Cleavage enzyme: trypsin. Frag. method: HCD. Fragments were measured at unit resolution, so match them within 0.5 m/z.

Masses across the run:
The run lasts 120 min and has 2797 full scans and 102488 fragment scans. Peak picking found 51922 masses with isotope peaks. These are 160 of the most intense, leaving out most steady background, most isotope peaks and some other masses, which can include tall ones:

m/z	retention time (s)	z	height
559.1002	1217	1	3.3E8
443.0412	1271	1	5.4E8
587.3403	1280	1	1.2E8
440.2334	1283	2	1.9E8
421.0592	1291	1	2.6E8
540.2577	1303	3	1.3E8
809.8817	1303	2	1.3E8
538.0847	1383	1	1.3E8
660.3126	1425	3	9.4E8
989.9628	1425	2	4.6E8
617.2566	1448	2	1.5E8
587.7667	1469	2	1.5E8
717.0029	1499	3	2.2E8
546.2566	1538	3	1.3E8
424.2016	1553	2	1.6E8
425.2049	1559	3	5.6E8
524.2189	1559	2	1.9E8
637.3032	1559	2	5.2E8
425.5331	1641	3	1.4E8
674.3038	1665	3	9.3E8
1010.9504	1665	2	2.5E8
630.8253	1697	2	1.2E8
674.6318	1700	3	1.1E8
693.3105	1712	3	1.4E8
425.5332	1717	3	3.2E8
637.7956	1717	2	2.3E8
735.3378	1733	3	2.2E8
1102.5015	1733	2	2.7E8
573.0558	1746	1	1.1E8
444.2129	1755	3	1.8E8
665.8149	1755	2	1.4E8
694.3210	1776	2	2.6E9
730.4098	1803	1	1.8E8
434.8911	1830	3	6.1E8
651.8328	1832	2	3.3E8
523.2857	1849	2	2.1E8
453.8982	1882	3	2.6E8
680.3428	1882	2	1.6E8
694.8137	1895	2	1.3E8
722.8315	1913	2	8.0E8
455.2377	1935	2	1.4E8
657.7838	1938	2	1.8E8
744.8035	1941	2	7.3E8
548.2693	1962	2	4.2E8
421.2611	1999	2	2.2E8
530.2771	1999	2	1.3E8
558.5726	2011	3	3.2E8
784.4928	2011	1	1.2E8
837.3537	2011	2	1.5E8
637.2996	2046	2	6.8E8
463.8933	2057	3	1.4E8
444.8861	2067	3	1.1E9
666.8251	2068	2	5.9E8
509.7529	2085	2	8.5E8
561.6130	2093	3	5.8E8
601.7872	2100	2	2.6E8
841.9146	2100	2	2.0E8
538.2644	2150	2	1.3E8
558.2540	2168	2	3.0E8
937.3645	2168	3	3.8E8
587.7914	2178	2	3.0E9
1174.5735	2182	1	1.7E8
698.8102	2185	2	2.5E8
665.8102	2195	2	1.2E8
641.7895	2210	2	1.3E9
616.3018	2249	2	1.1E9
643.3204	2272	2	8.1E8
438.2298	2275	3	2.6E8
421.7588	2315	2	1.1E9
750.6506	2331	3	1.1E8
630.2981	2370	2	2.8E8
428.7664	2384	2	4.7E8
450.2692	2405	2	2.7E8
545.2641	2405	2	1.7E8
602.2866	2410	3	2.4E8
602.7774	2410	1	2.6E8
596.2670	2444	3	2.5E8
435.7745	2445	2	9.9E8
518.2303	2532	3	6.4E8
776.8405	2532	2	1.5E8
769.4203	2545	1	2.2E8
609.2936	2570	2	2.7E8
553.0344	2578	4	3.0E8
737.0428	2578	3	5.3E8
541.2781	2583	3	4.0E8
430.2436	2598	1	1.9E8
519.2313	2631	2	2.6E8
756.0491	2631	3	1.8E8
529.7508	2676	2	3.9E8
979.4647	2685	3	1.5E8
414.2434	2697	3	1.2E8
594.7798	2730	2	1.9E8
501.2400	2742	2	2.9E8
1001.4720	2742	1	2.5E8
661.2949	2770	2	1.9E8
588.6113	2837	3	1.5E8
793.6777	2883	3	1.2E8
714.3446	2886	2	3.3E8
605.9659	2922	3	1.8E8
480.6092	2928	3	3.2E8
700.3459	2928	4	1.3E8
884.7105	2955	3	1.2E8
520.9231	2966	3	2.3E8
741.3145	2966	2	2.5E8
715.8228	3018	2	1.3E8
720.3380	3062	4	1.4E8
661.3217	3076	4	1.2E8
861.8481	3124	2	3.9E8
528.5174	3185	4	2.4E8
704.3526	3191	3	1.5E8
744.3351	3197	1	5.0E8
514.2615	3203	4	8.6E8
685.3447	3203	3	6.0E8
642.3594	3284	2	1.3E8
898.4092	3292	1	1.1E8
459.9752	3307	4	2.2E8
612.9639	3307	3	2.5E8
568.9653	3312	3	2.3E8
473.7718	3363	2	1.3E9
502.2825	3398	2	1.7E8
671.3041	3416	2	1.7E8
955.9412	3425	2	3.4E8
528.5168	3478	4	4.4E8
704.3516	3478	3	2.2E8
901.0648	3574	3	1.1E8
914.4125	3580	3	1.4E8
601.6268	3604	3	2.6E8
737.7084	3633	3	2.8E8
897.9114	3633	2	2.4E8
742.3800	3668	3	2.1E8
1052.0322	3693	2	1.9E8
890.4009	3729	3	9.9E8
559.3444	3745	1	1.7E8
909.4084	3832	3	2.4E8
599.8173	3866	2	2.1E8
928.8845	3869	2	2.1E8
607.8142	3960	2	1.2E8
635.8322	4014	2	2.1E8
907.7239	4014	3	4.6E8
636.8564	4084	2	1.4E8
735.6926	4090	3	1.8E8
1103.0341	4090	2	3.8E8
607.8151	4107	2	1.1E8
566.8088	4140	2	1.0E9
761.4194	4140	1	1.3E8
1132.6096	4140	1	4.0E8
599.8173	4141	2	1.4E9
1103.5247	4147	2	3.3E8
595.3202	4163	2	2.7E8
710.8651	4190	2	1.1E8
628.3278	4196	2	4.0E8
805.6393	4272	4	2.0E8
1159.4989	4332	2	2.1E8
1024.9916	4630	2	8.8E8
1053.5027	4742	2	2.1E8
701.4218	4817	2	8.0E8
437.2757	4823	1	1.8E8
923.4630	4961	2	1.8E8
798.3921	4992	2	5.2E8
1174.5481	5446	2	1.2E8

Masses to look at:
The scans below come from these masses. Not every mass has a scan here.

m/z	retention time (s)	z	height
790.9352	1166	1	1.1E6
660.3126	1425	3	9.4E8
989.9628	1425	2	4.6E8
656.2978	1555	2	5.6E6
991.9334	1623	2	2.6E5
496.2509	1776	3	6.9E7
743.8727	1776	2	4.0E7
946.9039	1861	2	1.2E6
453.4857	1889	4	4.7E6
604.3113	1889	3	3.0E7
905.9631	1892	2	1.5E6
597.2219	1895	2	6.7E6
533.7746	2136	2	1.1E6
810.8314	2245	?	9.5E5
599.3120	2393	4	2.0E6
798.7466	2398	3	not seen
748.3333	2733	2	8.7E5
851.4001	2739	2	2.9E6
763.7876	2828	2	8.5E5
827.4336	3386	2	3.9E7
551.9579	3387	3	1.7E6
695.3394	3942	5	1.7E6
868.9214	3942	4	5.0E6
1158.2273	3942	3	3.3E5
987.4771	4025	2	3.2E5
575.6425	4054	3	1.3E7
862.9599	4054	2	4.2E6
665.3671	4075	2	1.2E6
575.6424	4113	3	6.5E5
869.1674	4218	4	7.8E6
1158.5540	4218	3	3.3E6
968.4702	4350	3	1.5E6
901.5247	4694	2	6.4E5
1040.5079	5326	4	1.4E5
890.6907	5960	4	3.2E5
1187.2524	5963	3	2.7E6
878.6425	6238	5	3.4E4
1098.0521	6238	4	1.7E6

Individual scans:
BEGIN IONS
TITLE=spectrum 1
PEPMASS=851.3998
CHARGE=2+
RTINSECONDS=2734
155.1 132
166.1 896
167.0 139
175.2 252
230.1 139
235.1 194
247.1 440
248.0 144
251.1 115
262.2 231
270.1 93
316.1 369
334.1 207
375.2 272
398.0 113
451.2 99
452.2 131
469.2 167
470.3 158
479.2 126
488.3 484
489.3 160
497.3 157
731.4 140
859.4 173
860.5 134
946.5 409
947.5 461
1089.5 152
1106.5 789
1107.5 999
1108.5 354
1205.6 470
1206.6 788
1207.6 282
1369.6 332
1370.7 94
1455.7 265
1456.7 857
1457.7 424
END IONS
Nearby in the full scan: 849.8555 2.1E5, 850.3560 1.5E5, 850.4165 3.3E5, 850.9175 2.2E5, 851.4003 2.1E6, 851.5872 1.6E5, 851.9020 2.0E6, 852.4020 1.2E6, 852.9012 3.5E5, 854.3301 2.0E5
Candidates: {"VM[Oxidation]SYVC[Carbamidomethyl]SQQDILSR": "high, 99%"}
Marked peaks: y1 175.2 | y2 262.2 | y3 375.2 | y4 488.3 | y6 731.4 | y7 859.4 | y8 946.5 | y9 1106.5 | y10 1205.6 | y12 1455.7 | b2 247.1 | b3 334.1 | b4 497.3 | y9-NH3 1089.5 | b2-NH3 230.1 | b3-H2O 316.1 | b4-H2O 479.2 | a4 469.2 | y4 isotope 489.3

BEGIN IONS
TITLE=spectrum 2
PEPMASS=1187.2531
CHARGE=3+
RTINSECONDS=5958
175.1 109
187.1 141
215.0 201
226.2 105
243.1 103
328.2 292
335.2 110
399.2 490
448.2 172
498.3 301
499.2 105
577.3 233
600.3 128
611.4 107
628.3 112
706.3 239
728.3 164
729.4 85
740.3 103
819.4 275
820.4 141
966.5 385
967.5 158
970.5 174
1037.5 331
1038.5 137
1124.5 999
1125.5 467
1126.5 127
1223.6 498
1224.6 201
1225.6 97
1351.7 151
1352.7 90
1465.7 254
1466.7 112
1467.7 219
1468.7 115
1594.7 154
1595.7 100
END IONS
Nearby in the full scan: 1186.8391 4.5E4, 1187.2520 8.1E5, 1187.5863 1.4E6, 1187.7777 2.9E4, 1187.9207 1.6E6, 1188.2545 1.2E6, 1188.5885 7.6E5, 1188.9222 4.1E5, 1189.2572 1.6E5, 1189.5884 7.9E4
Candidates: {"DVLAVIEKPTGSEQPAGC[Carbamidomethyl]LENQVSAFLEEIC[Carbamidomethyl]R": "high, 99%"}
Marked peaks: y1 175.1 | y2 335.2 | y3 448.2 | y4 577.3 | y5 706.3 | y6 819.4 | y7 966.5 | y8 1037.5 | y9 1124.5 | y10 1223.6 | y11 1351.7 | y12 1465.7 | y13 1594.7 | b2 215.0 | b3 328.2 | b4 399.2 | b5 498.3 | b6 611.4 | b7 740.3 | b14 1467.7 | a2 187.1 | b5 isotope 499.2 | y6 isotope 820.4 | y7 isotope 967.5 | y8 isotope 1038.5 | y9 isotope 1125.5 | y10 isotope 1224.6 | y11 isotope 1352.7 | y12 isotope 1466.7 | b14 isotope 1468.7 | y13 isotope 1595.7

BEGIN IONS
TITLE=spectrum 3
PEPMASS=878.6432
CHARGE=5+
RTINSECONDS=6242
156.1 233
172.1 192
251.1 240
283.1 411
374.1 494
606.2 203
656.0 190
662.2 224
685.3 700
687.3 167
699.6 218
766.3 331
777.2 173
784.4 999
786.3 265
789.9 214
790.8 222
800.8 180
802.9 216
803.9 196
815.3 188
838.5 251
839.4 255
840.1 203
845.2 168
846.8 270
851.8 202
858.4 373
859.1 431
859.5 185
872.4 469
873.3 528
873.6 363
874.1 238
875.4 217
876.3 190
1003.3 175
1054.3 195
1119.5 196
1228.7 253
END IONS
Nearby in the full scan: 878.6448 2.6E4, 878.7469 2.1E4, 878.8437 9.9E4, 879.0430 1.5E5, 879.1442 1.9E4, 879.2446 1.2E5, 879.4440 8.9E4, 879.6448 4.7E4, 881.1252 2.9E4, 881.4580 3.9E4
Candidates: {"LHTDAFVPGQPFELQFLVLENEYQVFVNNKPIC[Carbamidomethyl]QFAH": "fairly high, 90%"}
Marked peaks: y1 156.1 | y3 374.1 | y5 662.2 | y7 872.4 | y10 1228.7 | y18++ 1119.5 | b2 251.1 | b6 685.3 | b7 784.4 | b12++ 656.0 | b7-H2O 766.3 | prec-H2O^5 875.4

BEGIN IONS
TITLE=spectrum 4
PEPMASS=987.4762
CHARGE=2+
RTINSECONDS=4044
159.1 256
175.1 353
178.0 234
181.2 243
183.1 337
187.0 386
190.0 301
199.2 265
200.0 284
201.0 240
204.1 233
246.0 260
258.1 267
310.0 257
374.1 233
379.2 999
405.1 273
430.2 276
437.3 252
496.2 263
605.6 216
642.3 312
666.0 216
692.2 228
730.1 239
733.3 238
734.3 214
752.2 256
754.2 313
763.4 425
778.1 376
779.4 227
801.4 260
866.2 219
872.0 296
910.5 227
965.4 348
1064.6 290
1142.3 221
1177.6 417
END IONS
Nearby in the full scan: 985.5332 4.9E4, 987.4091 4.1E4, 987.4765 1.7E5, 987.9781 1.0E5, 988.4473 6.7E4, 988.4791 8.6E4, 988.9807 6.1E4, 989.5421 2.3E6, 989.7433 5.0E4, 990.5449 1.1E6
Candidates: {"EPEVDNLLVSDATPDGFR": "fairly high, 90%"}
Marked peaks: y1 175.1 | y3 379.2 | y7 763.4 | y9 965.4 | y10 1064.6 | y11 1177.6 | b8 910.5 | b4-H2O 437.3 | b7-H2O 779.4 | a2 199.2

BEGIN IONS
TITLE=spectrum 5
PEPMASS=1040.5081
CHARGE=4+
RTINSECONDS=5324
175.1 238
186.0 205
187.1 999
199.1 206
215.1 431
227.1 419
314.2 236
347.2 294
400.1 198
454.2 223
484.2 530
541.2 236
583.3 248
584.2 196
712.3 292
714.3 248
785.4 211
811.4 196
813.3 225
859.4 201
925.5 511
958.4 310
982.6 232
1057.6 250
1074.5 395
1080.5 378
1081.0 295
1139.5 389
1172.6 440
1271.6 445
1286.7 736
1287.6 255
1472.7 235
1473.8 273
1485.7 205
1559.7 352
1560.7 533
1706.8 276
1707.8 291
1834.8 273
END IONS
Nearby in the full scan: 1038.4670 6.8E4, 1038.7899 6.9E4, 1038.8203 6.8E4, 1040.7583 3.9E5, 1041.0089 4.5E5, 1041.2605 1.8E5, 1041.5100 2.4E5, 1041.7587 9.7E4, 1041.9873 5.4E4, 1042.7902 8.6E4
Candidates: {"TISGKPEVTC[Carbamidomethyl]VVVDVGQDDPEVQFSWFVDNVEVHTAR": "high, 99%"}
Marked peaks: y1 175.1 | y3 347.2 | y4 484.2 | y5 583.3 | y6 712.3 | y7 811.4 | y8 925.5 | y10 1139.5 | y11 1286.7 | y12 1472.7 | y13 1559.7 | y14 1706.8 | y15 1834.8 | y18++ 1080.5 | y22+++ 859.4 | b2 215.1 | b11 1172.6 | b12 1271.6 | b14 1485.7 | b28++ 1560.7 | a2 187.1 | y11 isotope 1287.6 | y14 isotope 1707.8

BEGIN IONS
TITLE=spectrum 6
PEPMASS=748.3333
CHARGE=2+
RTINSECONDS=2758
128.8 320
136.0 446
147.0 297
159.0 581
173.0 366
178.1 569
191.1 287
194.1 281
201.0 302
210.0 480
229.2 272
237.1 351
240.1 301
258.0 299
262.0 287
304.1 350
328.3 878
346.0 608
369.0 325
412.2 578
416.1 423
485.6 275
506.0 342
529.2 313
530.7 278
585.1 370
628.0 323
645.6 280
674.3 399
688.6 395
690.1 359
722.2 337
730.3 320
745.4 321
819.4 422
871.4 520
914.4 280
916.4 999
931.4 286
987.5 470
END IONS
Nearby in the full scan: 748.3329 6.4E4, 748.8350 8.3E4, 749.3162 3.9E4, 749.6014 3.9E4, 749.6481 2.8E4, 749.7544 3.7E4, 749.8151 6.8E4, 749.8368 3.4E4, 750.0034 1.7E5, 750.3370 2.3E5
Candidates: {"DETYAPPPFSEDK": "high, 99%"}
Marked peaks: y1 147.0 | y2 262.0 | y6 722.2 | y7 819.4 | y8 916.4 | y9 987.5 | b3 346.0 | b8 871.4 | Y immonium 136.0

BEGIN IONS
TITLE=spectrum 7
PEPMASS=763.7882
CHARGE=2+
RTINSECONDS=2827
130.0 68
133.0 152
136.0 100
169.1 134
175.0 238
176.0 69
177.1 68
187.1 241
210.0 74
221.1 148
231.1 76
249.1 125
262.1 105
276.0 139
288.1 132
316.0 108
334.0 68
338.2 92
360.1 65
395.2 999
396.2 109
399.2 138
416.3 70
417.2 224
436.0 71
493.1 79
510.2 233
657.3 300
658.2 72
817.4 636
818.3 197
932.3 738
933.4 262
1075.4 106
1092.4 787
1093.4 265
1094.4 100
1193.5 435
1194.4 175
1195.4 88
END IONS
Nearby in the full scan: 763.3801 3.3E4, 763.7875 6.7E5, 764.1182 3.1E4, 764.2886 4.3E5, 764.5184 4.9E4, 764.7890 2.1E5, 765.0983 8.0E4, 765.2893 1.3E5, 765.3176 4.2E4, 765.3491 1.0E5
Candidates: {"EGFTC[Carbamidomethyl]DC[Carbamidomethyl]FDGYR": "high, 99%"}
Marked peaks: y1 175.0 | y2 338.2 | y3 395.2 | y4 510.2 | y5 657.3 | y6 817.4 | y7 932.3 | y8 1092.4 | y9 1193.5 | b2 187.1 | b3 334.0 | y4-NH3 493.1 | y8-NH3 1075.4 | b2-H2O 169.1 | b3-H2O 316.0 | b4-H2O 417.2 | Y immonium 136.0 | y3 isotope 396.2 | y5 isotope 658.2 | y6 isotope 818.3 | y7 isotope 933.4 | y8 isotope 1093.4 | y9 isotope 1194.4

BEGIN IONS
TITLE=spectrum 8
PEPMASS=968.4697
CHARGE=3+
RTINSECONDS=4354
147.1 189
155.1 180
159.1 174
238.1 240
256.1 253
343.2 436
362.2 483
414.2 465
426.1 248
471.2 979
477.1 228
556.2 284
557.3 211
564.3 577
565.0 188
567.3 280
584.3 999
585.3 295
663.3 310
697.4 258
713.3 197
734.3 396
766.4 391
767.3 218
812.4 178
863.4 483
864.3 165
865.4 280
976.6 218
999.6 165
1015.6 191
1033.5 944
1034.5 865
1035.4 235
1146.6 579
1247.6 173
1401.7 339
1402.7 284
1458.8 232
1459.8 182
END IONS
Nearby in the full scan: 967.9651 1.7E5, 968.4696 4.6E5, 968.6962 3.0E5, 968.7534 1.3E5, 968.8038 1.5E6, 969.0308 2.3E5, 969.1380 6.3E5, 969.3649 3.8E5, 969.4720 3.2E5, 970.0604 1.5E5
Candidates: {"[Carbamidomethyl]-VGEAGLLSVDC[Carbamidomethyl]SEAGPGTLGLEAVSDSGAK": "medium, 65%", "VGE[Carbamidomethyl]AGLLSVDC[Carbamidomethyl]SEAGPGTLGLEAVSDSGAK": "very low, 10%"}
Positional isomers that this scan does not fully resolve.
Marked peaks (first sequence): y1 147.1 | y4 362.2 | y5 477.1 | y6 564.3 | y7 663.3 | y8 734.3 | y9 863.4 | y10 976.6 | y11 1033.5 | y12 1146.6 | y13 1247.6 | y15 1401.7 | y16 1458.8 | b3 343.2 | b4 414.2 | b5 471.2 | b6 584.3 | b7 697.4 | y11-H2O 1015.6 | b6-NH3 567.3 | b8-H2O 766.4 | b9-H2O 865.4 | a6 556.2 | b6 isotope 585.3 | b8-H2O isotope 767.3 | y9 isotope 864.3 | y15 isotope 1402.7 | y16 isotope 1459.8

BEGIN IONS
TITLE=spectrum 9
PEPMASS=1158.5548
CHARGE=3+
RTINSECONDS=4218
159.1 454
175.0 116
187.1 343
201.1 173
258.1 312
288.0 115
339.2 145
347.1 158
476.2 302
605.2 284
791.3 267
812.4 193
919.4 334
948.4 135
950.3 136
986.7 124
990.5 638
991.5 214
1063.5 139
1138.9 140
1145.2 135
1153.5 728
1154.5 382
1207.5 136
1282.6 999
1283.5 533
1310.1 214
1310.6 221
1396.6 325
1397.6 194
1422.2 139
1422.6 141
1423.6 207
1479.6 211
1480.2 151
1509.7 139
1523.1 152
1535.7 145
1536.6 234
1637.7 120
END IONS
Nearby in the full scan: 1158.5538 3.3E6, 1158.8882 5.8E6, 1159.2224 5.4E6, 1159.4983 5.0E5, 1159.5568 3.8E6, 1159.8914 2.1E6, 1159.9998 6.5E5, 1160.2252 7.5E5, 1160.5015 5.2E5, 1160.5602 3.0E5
Candidates: {"SVAESPQLHEEESLKEQLR[Deamidated]EYAQWEEATR": "fairly high, 85%", "SVAESPQLHEEESLKEQ[Deamidated]LREYAQWEEATR": "very low, 5%"}
Positional isomers that this scan does not fully resolve.
Marked peaks (first sequence): y1 175.0 | y3 347.1 | y4 476.2 | y5 605.2 | y6 791.3 | y7 919.4 | y8 990.5 | y9 1153.5 | y10 1282.6 | b2 187.1 | b3 258.1 | b8 812.4 | b11 1207.5 | b13 1423.6 | b14 1536.6 | y11-NH3 1422.6 | W immonium 159.1 | y8 isotope 991.5 | y9 isotope 1154.5 | y10 isotope 1283.5

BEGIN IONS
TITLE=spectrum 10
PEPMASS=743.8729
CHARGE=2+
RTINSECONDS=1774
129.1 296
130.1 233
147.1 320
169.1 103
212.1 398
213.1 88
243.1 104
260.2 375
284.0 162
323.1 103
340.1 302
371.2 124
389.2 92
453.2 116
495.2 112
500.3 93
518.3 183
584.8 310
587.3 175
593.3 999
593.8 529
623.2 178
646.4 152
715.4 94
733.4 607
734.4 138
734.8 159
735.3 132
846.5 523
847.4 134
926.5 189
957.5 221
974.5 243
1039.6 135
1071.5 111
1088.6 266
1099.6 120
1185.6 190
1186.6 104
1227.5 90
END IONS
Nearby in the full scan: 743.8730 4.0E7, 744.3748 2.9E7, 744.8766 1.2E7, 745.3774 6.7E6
Candidates: {"EGDPNQLSKEELK": "high, 99%"}
Marked peaks: y1 147.1 | y2 260.2 | y3 389.2 | y4 518.3 | y5 646.4 | y6 733.4 | y7 846.5 | y8 974.5 | y9 1088.6 | y10 1185.6 | y10++ 593.3 | b11 1227.5 | y1-H2O 129.1 | y2-NH3 243.1 | y4-H2O 500.3 | y6-H2O 715.4 | y8-NH3 957.5 | y9-NH3 1071.5 | b2-H2O 169.1 | b3-H2O 284.0 | b5-H2O 495.2 | b6-H2O 623.2 | y3-H2O or a4 371.2 | prec-H2O++ 734.8 | y6 isotope 734.4 | y7 isotope 847.4 | y10 isotope 1186.6

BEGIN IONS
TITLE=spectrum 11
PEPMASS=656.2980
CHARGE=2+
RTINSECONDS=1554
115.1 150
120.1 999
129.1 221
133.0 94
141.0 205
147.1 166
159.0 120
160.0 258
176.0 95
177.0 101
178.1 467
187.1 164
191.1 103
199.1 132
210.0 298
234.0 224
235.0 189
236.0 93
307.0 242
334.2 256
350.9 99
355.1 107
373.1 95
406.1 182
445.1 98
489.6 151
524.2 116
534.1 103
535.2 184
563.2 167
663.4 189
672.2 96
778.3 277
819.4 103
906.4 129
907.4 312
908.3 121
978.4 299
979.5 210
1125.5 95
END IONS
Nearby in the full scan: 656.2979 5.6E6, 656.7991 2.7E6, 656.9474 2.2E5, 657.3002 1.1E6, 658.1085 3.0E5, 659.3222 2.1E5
Candidates: {"ADFAEDKEVC[Carbamidomethyl]K": "high, 99%"}
Marked peaks: y1 147.1 | y2 307.0 | y3 406.1 | y4 535.2 | y5 663.4 | y6 778.3 | y7 907.4 | y8 978.4 | y8++ 489.6 | y9 1125.5 | y9++ 563.2 | b2 187.1 | b3 334.2 | b5 534.1 | b8 906.4 | y1-H2O 129.1 | a2 159.0 | F immonium 120.1 | y7 isotope 908.3 | y8 isotope 979.5

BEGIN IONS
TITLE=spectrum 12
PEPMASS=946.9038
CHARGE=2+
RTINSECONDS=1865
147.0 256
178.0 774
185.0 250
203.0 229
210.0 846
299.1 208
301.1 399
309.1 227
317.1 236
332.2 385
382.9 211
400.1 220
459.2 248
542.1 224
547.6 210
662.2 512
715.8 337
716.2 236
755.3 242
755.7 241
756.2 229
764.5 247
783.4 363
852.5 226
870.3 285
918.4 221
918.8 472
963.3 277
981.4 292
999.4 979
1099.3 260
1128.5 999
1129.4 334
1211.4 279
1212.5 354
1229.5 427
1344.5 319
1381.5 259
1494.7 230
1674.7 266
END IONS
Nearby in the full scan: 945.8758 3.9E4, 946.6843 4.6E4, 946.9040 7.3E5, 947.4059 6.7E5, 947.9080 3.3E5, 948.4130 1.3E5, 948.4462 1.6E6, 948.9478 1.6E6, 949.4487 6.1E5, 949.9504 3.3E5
Candidates: {"TSQLTDHSEETNSDELS": "high, 99%"}
Marked peaks: b3 317.1 | b7 783.4 | b8 870.3 | b9 999.4 | b10 1128.5 | b11 1229.5 | b13++ 715.8 | b15 1674.7 | b3-H2O 299.1 | b8-H2O 852.5 | b9-H2O 981.4 | b11-H2O 1211.4 | b11-NH3 1212.5 | b14-H2O++ 764.5 | a7 755.3 | b10 isotope 1129.4

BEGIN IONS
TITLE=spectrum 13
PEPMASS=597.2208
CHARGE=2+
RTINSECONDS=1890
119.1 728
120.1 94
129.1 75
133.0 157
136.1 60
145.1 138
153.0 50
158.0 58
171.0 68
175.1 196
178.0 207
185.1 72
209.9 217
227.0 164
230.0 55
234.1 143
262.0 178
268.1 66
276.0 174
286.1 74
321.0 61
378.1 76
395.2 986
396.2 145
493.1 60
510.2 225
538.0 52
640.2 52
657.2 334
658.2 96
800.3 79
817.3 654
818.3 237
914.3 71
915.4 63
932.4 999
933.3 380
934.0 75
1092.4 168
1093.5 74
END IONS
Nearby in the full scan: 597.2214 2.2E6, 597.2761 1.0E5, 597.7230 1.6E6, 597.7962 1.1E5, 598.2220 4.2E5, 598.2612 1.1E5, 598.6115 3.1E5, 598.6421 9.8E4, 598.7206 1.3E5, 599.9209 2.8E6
Compared with scan 7, this peptide measures about 333.13 Da lighter. The peaks in common include scan 7's y1, y3, y4, y5, y6, y7 and y8.
Candidates: {"TC[Carbamidomethyl]DC[Carbamidomethyl]FDGYR": "high, 99%"}
Marked peaks: y1 175.1 | y3 395.2 | y4 510.2 | y5 657.2 | y6 817.3 | y7 932.4 | y8 1092.4 | b2 262.0 | y1-NH3 158.0 | y3-NH3 378.1 | y4-NH3 493.1 | y5-NH3 640.2 | y6-NH3 800.3 | y7-H2O 914.3 | a2 234.1 | F immonium 120.1 | Y immonium 136.1 | y3 isotope 396.2 | y5 isotope 658.2 | y6 isotope 818.3 | y7 isotope 933.3 | y8 isotope 1093.5

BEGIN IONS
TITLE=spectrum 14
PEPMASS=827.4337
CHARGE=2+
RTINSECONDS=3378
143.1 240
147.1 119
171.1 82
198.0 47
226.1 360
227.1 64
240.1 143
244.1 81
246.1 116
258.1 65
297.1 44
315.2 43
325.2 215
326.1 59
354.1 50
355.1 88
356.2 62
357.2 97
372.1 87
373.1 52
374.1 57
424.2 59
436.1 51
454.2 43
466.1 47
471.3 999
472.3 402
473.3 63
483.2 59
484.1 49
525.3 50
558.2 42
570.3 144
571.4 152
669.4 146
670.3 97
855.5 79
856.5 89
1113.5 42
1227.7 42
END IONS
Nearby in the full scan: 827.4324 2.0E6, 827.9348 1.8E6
Candidates: {"GIEQNEQWVVPQVK": "high, 99%"}
Marked peaks: y1 147.1 | y2 246.1 | y3 374.1 | y4 471.3 | y5 570.3 | y6 669.4 | y7 855.5 | b2 171.1 | y3-NH3 357.2 | y4-NH3 454.2 | b5-NH3 525.3 | a2 143.1 | y4 isotope 472.3

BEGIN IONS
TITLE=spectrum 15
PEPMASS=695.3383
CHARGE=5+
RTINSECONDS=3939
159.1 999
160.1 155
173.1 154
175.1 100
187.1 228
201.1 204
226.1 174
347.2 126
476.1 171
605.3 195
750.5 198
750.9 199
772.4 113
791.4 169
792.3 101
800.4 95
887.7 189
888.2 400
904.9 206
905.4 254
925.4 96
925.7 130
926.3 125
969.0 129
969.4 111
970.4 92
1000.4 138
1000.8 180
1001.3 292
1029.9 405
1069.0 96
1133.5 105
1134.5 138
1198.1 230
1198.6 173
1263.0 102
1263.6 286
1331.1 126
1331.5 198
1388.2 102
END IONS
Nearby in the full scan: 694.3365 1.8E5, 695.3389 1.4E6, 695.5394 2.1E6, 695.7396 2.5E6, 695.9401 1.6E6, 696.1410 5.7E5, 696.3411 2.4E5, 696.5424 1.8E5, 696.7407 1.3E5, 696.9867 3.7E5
Relative to scan 9, this peptide measures about 0.99 Da lighter. Recurring here: scan 9's b2, y1, y3, y4, y5 and y6.
Candidates: {"SVAESPQLHEEESLKEQLREYAQWEEATR": "high, 99%"}
Marked peaks: y1 175.1 | y3 347.2 | y4 476.1 | y5 605.3 | y6 791.4 | y14++ 905.4 | y15++ 969.0 | y17++ 1069.0 | y18++ 1133.5 | y19++ 1198.1 | y20++ 1263.0 | y21++ 1331.5 | y21+++ 888.2 | y22++ 1388.2 | y22+++ 925.7 | y24+++ 1000.8 | y25+++ 1029.9 | b2 187.1 | W immonium 159.1 | y6 isotope 792.3

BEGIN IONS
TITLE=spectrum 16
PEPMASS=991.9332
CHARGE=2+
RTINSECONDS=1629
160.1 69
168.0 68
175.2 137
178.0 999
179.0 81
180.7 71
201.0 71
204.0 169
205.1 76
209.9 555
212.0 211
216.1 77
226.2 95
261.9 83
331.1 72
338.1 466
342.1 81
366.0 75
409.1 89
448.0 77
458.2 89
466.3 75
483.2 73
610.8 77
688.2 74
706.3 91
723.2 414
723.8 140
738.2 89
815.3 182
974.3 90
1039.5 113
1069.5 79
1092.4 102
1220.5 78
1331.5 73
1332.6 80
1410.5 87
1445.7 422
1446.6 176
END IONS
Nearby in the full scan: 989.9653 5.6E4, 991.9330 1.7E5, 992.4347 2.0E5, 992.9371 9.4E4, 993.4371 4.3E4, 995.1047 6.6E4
Candidates: {"[Gln->pyro-Glu]-QPEAEPQQEEKEEASDR": "high, 99%"}
Marked peaks: y1 175.2 | y4 448.0 | y6 706.3 | y9 1092.4 | y10 1220.5 | y10++ 610.8 | y12 1445.7 | y12++ 723.2 | b3 338.1 | b4 409.1 | y6-H2O 688.2 | y11-NH3 1331.5 | y12 isotope 1446.6

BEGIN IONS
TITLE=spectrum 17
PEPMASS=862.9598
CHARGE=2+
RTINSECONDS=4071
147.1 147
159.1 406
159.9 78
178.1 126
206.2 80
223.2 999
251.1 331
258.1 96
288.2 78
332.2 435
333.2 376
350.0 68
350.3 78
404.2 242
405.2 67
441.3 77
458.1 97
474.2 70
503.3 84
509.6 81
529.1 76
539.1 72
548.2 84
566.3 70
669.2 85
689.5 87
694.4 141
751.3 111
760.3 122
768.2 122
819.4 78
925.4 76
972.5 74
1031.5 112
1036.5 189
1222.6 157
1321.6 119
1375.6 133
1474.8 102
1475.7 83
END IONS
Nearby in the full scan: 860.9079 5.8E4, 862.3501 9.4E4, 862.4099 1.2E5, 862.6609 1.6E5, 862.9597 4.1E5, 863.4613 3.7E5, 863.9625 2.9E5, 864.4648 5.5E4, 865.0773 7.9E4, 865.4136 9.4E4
Candidates: {"HIVSEQGITAWVAWK": "high, 99%"}
Marked peaks: y1 147.1 | y2 333.2 | y3 404.2 | y4 503.3 | y5 689.5 | y6 760.3 | y9 1031.5 | y12 1375.6 | y13 1474.8 | b2 251.1 | b3 350.3 | b5 566.3 | b6 694.4 | b7 751.3 | b10 1036.5 | b11 1222.6 | b12 1321.6 | b3-H2O 332.2 | b5-H2O 548.2 | b9-H2O++ 474.2 | a2 223.2 | W immonium 159.1 | y3 isotope 405.2 | y13 isotope 1475.7

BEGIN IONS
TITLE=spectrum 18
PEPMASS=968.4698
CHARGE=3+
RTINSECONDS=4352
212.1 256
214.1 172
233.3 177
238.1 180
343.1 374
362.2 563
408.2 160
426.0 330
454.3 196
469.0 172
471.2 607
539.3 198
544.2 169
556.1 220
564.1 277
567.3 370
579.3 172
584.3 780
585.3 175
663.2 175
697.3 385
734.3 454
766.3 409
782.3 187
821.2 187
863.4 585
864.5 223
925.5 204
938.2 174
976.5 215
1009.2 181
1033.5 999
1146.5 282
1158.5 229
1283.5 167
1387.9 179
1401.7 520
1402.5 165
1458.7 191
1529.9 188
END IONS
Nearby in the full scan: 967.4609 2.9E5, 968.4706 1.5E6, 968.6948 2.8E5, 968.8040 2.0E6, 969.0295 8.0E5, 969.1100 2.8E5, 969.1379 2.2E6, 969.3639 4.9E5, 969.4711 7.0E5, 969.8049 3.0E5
Candidates: {"[Carbamidomethyl]-VGEAGLLSVDC[Carbamidomethyl]SEAGPGTLGLEAVSDSGAK": "medium, 70%"}
Marked peaks: y4 362.2 | y6 564.1 | y7 663.2 | y8 734.3 | y9 863.4 | y10 976.5 | y11 1033.5 | y12 1146.5 | y15 1401.7 | y16 1458.7 | y17 1529.9 | b2 214.1 | b3 343.1 | b5 471.2 | b6 584.3 | b7 697.3 | b11 1158.5 | b8-H2O 766.3 | b6 isotope 585.3 | y9 isotope 864.5 | y15 isotope 1402.5

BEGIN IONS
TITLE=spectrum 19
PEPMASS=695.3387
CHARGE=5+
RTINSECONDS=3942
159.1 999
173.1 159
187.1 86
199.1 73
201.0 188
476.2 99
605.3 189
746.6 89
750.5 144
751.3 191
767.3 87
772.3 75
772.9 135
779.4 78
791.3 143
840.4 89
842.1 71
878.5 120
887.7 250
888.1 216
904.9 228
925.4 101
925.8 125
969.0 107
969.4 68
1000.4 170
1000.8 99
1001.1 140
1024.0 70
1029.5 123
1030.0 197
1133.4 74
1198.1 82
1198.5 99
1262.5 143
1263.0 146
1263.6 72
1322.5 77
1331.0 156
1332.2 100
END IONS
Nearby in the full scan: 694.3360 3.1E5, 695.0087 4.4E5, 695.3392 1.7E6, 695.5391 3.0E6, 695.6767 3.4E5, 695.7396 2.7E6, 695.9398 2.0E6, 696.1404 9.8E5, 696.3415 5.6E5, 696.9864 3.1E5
Same precursor as scan 15 and at about the same time. Recurring here: scan 15's y14++, y15++, y18++, y19++, y20++, y21+++, y22+++ and y24+++.
Candidates: {"SVAESPQLHEEESLKEQLREYAQWEEATR": "high, 99%"}
Marked peaks: y4 476.2 | y5 605.3 | y6 791.3 | y13++ 840.4 | y14++ 904.9 | y15++ 969.0 | y18++ 1133.4 | y19++ 1198.5 | y20++ 1263.0 | y20+++ 842.1 | y21++ 1331.0 | y21+++ 887.7 | y22+++ 925.8 | y24+++ 1000.8 | b2 187.1 | W immonium 159.1

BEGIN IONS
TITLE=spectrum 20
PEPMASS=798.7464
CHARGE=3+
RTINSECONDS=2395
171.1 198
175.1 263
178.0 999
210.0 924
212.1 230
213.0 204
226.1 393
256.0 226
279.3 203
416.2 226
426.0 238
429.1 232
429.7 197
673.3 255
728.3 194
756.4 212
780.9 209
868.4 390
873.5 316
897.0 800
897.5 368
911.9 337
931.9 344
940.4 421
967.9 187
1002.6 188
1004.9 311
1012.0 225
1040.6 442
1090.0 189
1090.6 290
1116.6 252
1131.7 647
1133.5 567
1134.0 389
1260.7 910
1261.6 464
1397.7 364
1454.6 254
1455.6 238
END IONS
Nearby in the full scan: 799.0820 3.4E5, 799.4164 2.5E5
Candidates: {"KSVAESPQLH[Carbamidomethyl]EEESLKEQLR": "low, 45%", "KSVAE[Carbamidomethyl]SPQLHEEESLKEQLR": "very low, 20%"}
Positional isomers that this scan does not fully resolve.
Marked peaks (first sequence): y1 175.1 | y3 416.2 | y5 673.3 | y7 873.5 | y8 1002.6 | y9 1131.7 | y10 1260.7 | y11 1454.6 | y11++ 728.3 | y14++ 897.0 | y16++ 1004.9 | y17++ 1040.6 | y18++ 1090.0 | y19++ 1133.5 | y19+++ 756.4 | b10-H2O 1116.6 | b9 or y15++ 940.4 | y10 isotope 1261.6 | y11 isotope 1455.6

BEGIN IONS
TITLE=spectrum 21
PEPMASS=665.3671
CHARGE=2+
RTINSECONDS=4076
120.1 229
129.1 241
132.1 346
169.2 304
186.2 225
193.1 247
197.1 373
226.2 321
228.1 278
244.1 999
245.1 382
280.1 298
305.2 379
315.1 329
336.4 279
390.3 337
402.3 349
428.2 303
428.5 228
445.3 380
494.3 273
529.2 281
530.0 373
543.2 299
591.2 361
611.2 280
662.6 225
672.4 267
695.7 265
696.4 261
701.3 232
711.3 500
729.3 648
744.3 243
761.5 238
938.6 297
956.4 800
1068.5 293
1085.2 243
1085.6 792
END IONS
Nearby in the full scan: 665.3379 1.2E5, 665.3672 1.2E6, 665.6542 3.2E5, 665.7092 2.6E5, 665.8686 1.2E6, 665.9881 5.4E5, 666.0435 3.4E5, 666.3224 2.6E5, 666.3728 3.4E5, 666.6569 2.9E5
Candidates: {"E[Carbamidomethyl]KLEATINELI": "low, 45%", "EK[Carbamidomethyl]LEATINELI": "very low, 15%", "[Carbamidomethyl]-EKLEATINELI": "very low, 10%"}
Positional isomers that this scan does not fully resolve.
Marked peaks (first sequence): y1 132.1 | b2 315.1 | b3 428.2 | b6 729.3 | b8 956.4 | b9 1085.6 | b9++ 543.2 | y2-NH3 228.1 | b5-NH3 611.2 | b6-H2O 711.3 | b9-NH3 1068.5 | a4 529.2 | a6 701.3

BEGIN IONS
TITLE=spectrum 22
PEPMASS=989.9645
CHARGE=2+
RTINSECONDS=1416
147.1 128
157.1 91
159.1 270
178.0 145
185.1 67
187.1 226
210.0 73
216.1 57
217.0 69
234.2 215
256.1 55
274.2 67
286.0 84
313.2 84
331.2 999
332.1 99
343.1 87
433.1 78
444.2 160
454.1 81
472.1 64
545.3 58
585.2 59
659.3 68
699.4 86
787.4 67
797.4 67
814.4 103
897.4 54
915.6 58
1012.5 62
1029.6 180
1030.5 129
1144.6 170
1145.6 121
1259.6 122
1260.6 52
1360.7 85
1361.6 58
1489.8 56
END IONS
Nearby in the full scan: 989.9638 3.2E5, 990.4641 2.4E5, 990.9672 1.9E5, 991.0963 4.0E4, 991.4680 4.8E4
Candidates: {"SVSSEETDDNKQNTLPSK": "high, 99%"}
Marked peaks: y1 147.1 | y2 234.2 | y3 331.2 | y4 444.2 | y5 545.3 | y6 659.3 | y7 787.4 | y8 915.6 | y9 1029.6 | y10 1144.6 | y11 1259.6 | y12 1360.7 | y13 1489.8 | b2 187.1 | b3 274.2 | y2-H2O 216.1 | y2-NH3 217.0 | y3-H2O 313.2 | y9-NH3 1012.5 | b3-H2O 256.1 | b4-H2O 343.1 | b5-H2O 472.1 | a2 159.1 | y9 isotope 1030.5 | y10 isotope 1145.6 | y11 isotope 1260.6 | y12 isotope 1361.6

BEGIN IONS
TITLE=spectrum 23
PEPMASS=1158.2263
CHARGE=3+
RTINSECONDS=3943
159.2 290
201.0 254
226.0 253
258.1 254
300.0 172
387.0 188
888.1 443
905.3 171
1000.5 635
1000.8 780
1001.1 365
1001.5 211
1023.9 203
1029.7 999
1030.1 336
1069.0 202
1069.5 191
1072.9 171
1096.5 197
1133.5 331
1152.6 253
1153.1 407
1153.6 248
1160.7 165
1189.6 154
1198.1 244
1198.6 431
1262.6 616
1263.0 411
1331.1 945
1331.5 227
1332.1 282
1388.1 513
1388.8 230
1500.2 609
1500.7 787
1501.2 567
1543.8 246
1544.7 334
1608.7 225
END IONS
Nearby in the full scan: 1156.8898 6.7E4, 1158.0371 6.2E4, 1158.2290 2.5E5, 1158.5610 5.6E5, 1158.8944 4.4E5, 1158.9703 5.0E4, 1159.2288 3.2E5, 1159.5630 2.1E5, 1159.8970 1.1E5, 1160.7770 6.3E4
The same neutral mass as scan 19, at another charge and at about the same time. The peaks in common include scan 19's y14++, y18++, y19++, y20++, y21++, y21+++ and y24+++.
Candidates: {"SVAESPQLHEEESLKEQLREYAQWEEATR": "fairly high, 90%"}
Marked peaks: y14++ 905.3 | y17++ 1069.0 | y18++ 1133.5 | y19++ 1198.1 | y20++ 1262.6 | y21++ 1331.1 | y21+++ 888.1 | y22++ 1388.1 | y24++ 1500.7 | y24+++ 1000.8 | y25++ 1543.8 | y25+++ 1029.7 | y26++ 1608.7 | y26+++ 1072.9 | b3 258.1 | b4 387.0 | b20++ 1160.7 | b19++ or y27+++ 1096.5 | W immonium 159.2

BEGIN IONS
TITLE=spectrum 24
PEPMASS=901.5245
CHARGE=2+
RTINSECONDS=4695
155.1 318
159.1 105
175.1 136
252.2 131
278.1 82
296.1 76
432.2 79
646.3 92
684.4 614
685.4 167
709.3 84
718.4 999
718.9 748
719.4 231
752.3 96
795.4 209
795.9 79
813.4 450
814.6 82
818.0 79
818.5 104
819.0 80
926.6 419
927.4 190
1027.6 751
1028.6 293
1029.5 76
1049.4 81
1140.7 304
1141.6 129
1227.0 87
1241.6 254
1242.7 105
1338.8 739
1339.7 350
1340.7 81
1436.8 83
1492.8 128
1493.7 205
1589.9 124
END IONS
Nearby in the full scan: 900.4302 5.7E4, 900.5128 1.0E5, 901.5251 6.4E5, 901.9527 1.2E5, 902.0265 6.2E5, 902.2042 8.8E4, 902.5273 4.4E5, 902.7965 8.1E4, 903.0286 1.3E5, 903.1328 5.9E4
Candidates: {"VIPGPPTLTLEPAELVR": "high, 99%"}
Marked peaks: y1 175.1 | y6 684.4 | y7 813.4 | y8 926.6 | y9 1027.6 | y10 1140.7 | y11 1241.6 | y12 1338.8 | y13++ 718.4 | y14 1492.8 | y15 1589.9 | y15++ 795.9 | y6 isotope 685.4 | y7 isotope 814.6 | y8 isotope 927.4 | y9 isotope 1028.6 | y10 isotope 1141.6 | y11 isotope 1242.7 | y12 isotope 1339.7

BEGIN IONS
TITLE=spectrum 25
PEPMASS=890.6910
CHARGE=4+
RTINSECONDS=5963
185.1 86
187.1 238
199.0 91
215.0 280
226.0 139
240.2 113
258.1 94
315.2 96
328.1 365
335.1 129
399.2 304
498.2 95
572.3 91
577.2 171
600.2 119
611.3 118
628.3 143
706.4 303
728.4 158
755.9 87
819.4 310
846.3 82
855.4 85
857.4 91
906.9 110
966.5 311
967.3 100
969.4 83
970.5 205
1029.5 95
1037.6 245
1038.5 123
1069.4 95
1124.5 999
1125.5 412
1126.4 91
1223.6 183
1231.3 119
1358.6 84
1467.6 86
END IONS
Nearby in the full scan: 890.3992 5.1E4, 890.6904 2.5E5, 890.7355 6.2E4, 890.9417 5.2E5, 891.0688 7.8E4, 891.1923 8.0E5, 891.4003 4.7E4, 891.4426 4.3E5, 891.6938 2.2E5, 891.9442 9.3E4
Same neutral mass as scan 2, at another charge and at about the same time. Shared peaks include scan 2's y2, y4, y5, y6, y7, y8, y9 and y10.
Candidates: {"DVLAVIEKPTGSEQPAGC[Carbamidomethyl]LENQVSAFLEEIC[Carbamidomethyl]R": "fairly high, 90%"}
Marked peaks: y2 335.1 | y4 577.2 | y5 706.4 | y6 819.4 | y7 966.5 | y8 1037.6 | y9 1124.5 | y10 1223.6 | b2 215.0 | b3 328.1 | b4 399.2 | b5 498.2 | b6 611.3 | b14 1467.6 | a2 187.1 | y7 isotope 967.3 | y8 isotope 1038.5 | y9 isotope 1125.5

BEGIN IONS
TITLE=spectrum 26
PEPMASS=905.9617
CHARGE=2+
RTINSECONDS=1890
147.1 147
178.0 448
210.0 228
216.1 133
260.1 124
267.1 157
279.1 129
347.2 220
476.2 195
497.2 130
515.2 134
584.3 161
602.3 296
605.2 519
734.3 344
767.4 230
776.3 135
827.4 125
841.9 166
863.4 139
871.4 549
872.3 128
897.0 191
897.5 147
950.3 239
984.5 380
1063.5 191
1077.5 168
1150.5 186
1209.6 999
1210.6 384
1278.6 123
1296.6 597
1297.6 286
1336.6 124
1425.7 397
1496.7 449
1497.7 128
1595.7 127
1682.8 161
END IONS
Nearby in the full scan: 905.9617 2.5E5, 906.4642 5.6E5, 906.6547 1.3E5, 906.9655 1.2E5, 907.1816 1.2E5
Candidates: {"KSVAESPQLHEEESLK": "high, 99%"}
Marked peaks: y1 147.1 | y2 260.1 | y3 347.2 | y4 476.2 | y5 605.2 | y6 734.3 | y7 871.4 | y8 984.5 | y10 1209.6 | y11 1296.6 | y12 1425.7 | y13 1496.7 | y14 1595.7 | y15 1682.8 | y15++ 841.9 | b2 216.1 | b5 515.2 | b6 602.3 | b8 827.4 | b10 1077.5 | b14++ 776.3 | y11-H2O 1278.6 | b5-H2O 497.2 | b6-H2O 584.3 | prec-H2O++ 897.0 | y7 isotope 872.3 | y10 isotope 1210.6 | y11 isotope 1297.6 | y13 isotope 1497.7

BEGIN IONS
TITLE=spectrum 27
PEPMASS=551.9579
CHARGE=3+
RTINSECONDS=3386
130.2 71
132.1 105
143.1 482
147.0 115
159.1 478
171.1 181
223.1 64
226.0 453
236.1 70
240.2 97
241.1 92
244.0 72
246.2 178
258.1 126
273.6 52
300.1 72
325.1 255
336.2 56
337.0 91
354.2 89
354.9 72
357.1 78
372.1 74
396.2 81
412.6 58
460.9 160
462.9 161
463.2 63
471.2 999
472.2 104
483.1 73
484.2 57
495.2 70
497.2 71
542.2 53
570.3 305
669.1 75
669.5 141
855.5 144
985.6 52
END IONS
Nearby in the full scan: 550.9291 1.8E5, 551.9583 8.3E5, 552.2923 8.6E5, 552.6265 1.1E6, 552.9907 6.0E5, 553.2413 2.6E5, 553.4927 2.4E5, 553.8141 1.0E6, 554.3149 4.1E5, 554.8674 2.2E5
The same neutral mass as scan 14, in a different charge state and at about the same time. The peaks in common include that scan's b2, y1, y2, y4, y5, y6 and y7.
Candidates: {"GIEQNEQWVVPQVK": "high, 99%"}
Marked peaks: y1 147.0 | y2 246.2 | y4 471.2 | y4++ 236.1 | y5 570.3 | y6 669.5 | y7 855.5 | b2 171.1 | b3 300.1 | b5 542.2 | b6++ 336.2 | b8 985.6 | a2 143.1 | W immonium 159.1 | y4 isotope 472.2

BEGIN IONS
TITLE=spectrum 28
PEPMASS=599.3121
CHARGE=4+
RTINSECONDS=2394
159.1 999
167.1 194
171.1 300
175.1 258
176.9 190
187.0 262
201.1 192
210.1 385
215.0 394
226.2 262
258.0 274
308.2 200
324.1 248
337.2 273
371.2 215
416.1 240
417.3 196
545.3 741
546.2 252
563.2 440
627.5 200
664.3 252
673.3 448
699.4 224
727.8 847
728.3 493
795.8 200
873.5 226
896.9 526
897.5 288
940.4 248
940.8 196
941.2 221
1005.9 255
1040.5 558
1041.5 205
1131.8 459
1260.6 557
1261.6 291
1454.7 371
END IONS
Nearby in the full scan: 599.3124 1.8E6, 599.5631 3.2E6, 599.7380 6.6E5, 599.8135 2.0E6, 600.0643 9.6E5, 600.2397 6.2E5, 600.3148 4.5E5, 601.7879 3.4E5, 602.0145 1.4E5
Candidates: {"KSVAESPQLH[Carbamidomethyl]EEESLKEQLR": "medium, 70%", "KSVAESPQLHE[Carbamidomethyl]EESLKEQLR": "very low, 5%", "KSVAESPQLHEEE[Carbamidomethyl]SLKEQLR": "very low, 5%"}
Positional isomers that this scan does not fully resolve.
Marked peaks (first sequence): y1 175.1 | y4 545.3 | y5 673.3 | y5++ 337.2 | y7 873.5 | y9 1131.8 | y10 1260.6 | y11 1454.7 | y11++ 727.8 | y14++ 896.9 | y15++ 940.8 | y15+++ 627.5 | y17++ 1040.5 | b5++ 258.0 | b7 699.4 | b14-H2O++ 795.8 | y4 isotope 546.2 | y10 isotope 1261.6

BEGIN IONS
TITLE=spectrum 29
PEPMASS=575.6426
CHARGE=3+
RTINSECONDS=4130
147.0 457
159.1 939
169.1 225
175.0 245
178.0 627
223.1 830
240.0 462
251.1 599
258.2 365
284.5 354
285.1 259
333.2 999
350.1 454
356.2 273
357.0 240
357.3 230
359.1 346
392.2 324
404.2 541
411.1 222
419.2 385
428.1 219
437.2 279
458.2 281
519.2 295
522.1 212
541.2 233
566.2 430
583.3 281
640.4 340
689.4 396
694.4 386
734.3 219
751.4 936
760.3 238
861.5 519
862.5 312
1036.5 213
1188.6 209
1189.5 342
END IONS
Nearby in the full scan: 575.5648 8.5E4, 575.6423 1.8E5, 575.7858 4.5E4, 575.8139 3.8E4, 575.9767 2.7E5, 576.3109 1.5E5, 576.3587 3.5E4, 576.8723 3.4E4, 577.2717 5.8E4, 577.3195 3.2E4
Same neutral mass as scan 17, at another charge. Shared peaks include scan 17's b6, b7, b10, y1, y2, y3, y5 and y6.
Candidates: {"HIVSEQGITAWVAWK": "high, 99%"}
Marked peaks: y1 147.0 | y2 333.2 | y3 404.2 | y5 689.4 | y6 760.3 | y7 861.5 | b2 251.1 | b3 350.1 | b4 437.2 | b5 566.2 | b6 694.4 | b7 751.4 | b10 1036.5 | b10++ 519.2 | b4-H2O 419.2 | b7-NH3 734.3 | a2 223.1 | W immonium 159.1 | y7 isotope 862.5

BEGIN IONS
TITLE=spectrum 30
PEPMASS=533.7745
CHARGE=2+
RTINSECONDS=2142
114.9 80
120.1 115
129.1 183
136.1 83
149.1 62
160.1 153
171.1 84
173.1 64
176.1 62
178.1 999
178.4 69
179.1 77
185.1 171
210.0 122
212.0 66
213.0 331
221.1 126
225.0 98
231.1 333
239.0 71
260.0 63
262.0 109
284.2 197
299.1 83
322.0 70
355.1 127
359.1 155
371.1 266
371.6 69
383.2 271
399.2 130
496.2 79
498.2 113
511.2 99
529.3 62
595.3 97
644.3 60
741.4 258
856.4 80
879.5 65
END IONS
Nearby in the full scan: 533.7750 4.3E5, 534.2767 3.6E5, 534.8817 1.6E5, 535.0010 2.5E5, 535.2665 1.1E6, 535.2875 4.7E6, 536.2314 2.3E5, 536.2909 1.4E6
Candidates: {"IPDPDAVKPD": "high, 99%"}
Marked peaks: y2 231.1 | y3 359.1 | y5 529.3 | y6 644.3 | y7 741.4 | y7++ 371.1 | y8 856.4 | y2-H2O 213.0 | y5-H2O 511.2

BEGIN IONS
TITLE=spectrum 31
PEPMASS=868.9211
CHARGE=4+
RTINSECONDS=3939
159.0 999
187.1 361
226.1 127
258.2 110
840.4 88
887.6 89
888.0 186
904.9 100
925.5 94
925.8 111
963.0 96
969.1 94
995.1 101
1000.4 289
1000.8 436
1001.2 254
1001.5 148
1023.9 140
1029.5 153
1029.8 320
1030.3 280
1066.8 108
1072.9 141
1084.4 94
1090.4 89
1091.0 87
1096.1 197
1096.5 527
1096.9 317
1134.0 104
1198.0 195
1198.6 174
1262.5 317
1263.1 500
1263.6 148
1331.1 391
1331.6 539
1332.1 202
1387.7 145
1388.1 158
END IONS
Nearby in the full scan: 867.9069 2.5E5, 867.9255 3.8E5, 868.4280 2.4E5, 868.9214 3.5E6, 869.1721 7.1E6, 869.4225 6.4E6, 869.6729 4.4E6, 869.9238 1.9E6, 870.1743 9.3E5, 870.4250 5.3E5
Same neutral mass as scan 15, at another charge and at about the same time. The peaks in common include that scan's y19++, y20++, y21++, y21+++, y22++, y22+++, y24+++ and y25+++.
Candidates: {"SVAESPQLHEEESLKEQLREYAQWEEATR": "high, 99%"}
Marked peaks: y13++ 840.4 | y14++ 904.9 | y15++ 969.1 | y18++ 1134.0 | y19++ 1198.0 | y20++ 1263.1 | y21++ 1331.6 | y21+++ 888.0 | y22++ 1388.1 | y22+++ 925.8 | y24+++ 1000.8 | y25+++ 1029.8 | y26+++ 1072.9 | b2 187.1 | b19++ 1096.1 | b3 or y2-H2O 258.2 | b27+++ or y26-H2O+++ 1066.8 | W immonium 159.0

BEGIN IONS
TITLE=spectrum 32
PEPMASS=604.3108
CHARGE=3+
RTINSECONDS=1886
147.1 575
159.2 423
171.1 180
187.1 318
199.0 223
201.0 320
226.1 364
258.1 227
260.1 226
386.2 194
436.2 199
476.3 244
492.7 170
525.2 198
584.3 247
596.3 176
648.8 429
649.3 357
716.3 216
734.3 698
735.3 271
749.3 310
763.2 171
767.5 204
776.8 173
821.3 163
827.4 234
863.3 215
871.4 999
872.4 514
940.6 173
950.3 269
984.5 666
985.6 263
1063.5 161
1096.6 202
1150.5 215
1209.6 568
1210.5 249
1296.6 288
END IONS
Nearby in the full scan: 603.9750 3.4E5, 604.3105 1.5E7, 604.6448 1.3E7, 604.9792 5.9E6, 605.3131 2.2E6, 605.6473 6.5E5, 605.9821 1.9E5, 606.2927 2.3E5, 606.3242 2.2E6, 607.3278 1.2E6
The same neutral mass as scan 26, in a different charge state and at about the same time. The peaks in common include scan 26's y1, y2, y4, y6, y7, y8, y10 and y11.
Candidates: {"KSVAESPQLHEEESLK": "high, 99%"}
Marked peaks: y1 147.1 | y2 260.1 | y4 476.3 | y6 734.3 | y7 871.4 | y7++ 436.2 | y8 984.5 | y8++ 492.7 | y10 1209.6 | y11 1296.6 | y11++ 648.8 | y13++ 749.3 | b4 386.2 | b5++ 258.1 | b8 827.4 | b9 940.6 | b14++ 776.8 | y6-H2O 716.3 | y10-H2O++ 596.3 | b2-NH3 199.0 | b6-H2O 584.3 | b14-H2O++ 767.5 | y6 isotope 735.3 | y7 isotope 872.4 | y8 isotope 985.6 | y10 isotope 1210.5

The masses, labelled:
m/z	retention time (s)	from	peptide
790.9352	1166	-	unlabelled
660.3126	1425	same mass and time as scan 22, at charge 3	SVSSEETDDNKQNTLPSK
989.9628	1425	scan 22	SVSSEETDDNKQNTLPSK
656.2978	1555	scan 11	ADFAEDKEVC[Carbamidomethyl]K
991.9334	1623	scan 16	[Gln->pyro-Glu]-QPEAEPQQEEKEEASDR
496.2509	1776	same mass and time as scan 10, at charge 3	EGDPNQLSKEELK
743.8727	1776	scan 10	EGDPNQLSKEELK
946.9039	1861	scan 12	TSQLTDHSEETNSDELS
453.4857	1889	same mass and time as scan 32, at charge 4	KSVAESPQLHEEESLK
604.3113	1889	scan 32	KSVAESPQLHEEESLK
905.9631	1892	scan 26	KSVAESPQLHEEESLK
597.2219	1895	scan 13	TC[Carbamidomethyl]DC[Carbamidomethyl]FDGYR
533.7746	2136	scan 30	IPDPDAVKPD
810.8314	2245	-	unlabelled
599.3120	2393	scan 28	KSVAESPQLH[Carbamidomethyl]EEESLKEQLR (site uncertain)
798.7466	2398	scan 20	KSVAESPQLH[Carbamidomethyl]EEESLKEQLR (only a guess)
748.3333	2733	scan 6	DETYAPPPFSEDK
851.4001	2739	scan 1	VM[Oxidation]SYVC[Carbamidomethyl]SQQDILSR
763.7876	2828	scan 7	EGFTC[Carbamidomethyl]DC[Carbamidomethyl]FDGYR
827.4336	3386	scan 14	GIEQNEQWVVPQVK
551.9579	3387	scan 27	GIEQNEQWVVPQVK
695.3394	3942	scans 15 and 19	SVAESPQLHEEESLKEQLREYAQWEEATR
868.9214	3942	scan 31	SVAESPQLHEEESLKEQLREYAQWEEATR
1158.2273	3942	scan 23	SVAESPQLHEEESLKEQLREYAQWEEATR
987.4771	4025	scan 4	EPEVDNLLVSDATPDGFR
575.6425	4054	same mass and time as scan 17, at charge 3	HIVSEQGITAWVAWK
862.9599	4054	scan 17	HIVSEQGITAWVAWK
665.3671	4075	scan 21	E[Carbamidomethyl]KLEATINELI (only a guess)
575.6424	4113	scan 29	HIVSEQGITAWVAWK
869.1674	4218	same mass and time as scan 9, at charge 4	SVAESPQLHEEESLKEQLR[Deamidated]EYAQWEEATR (site uncertain)
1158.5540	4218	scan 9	SVAESPQLHEEESLKEQLR[Deamidated]EYAQWEEATR (site uncertain)
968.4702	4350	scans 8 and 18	[Carbamidomethyl]-VGEAGLLSVDC[Carbamidomethyl]SEAGPGTLGLEAVSDSGAK (uncertain)
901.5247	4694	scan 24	VIPGPPTLTLEPAELVR
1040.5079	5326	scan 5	TISGKPEVTC[Carbamidomethyl]VVVDVGQDDPEVQFSWFVDNVEVHTAR
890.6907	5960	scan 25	DVLAVIEKPTGSEQPAGC[Carbamidomethyl]LENQVSAFLEEIC[Carbamidomethyl]R
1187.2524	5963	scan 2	DVLAVIEKPTGSEQPAGC[Carbamidomethyl]LENQVSAFLEEIC[Carbamidomethyl]R
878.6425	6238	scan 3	LHTDAFVPGQPFELQFLVLENEYQVFVNNKPIC[Carbamidomethyl]QFAH
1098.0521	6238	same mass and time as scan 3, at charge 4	LHTDAFVPGQPFELQFLVLENEYQVFVNNKPIC[Carbamidomethyl]QFAH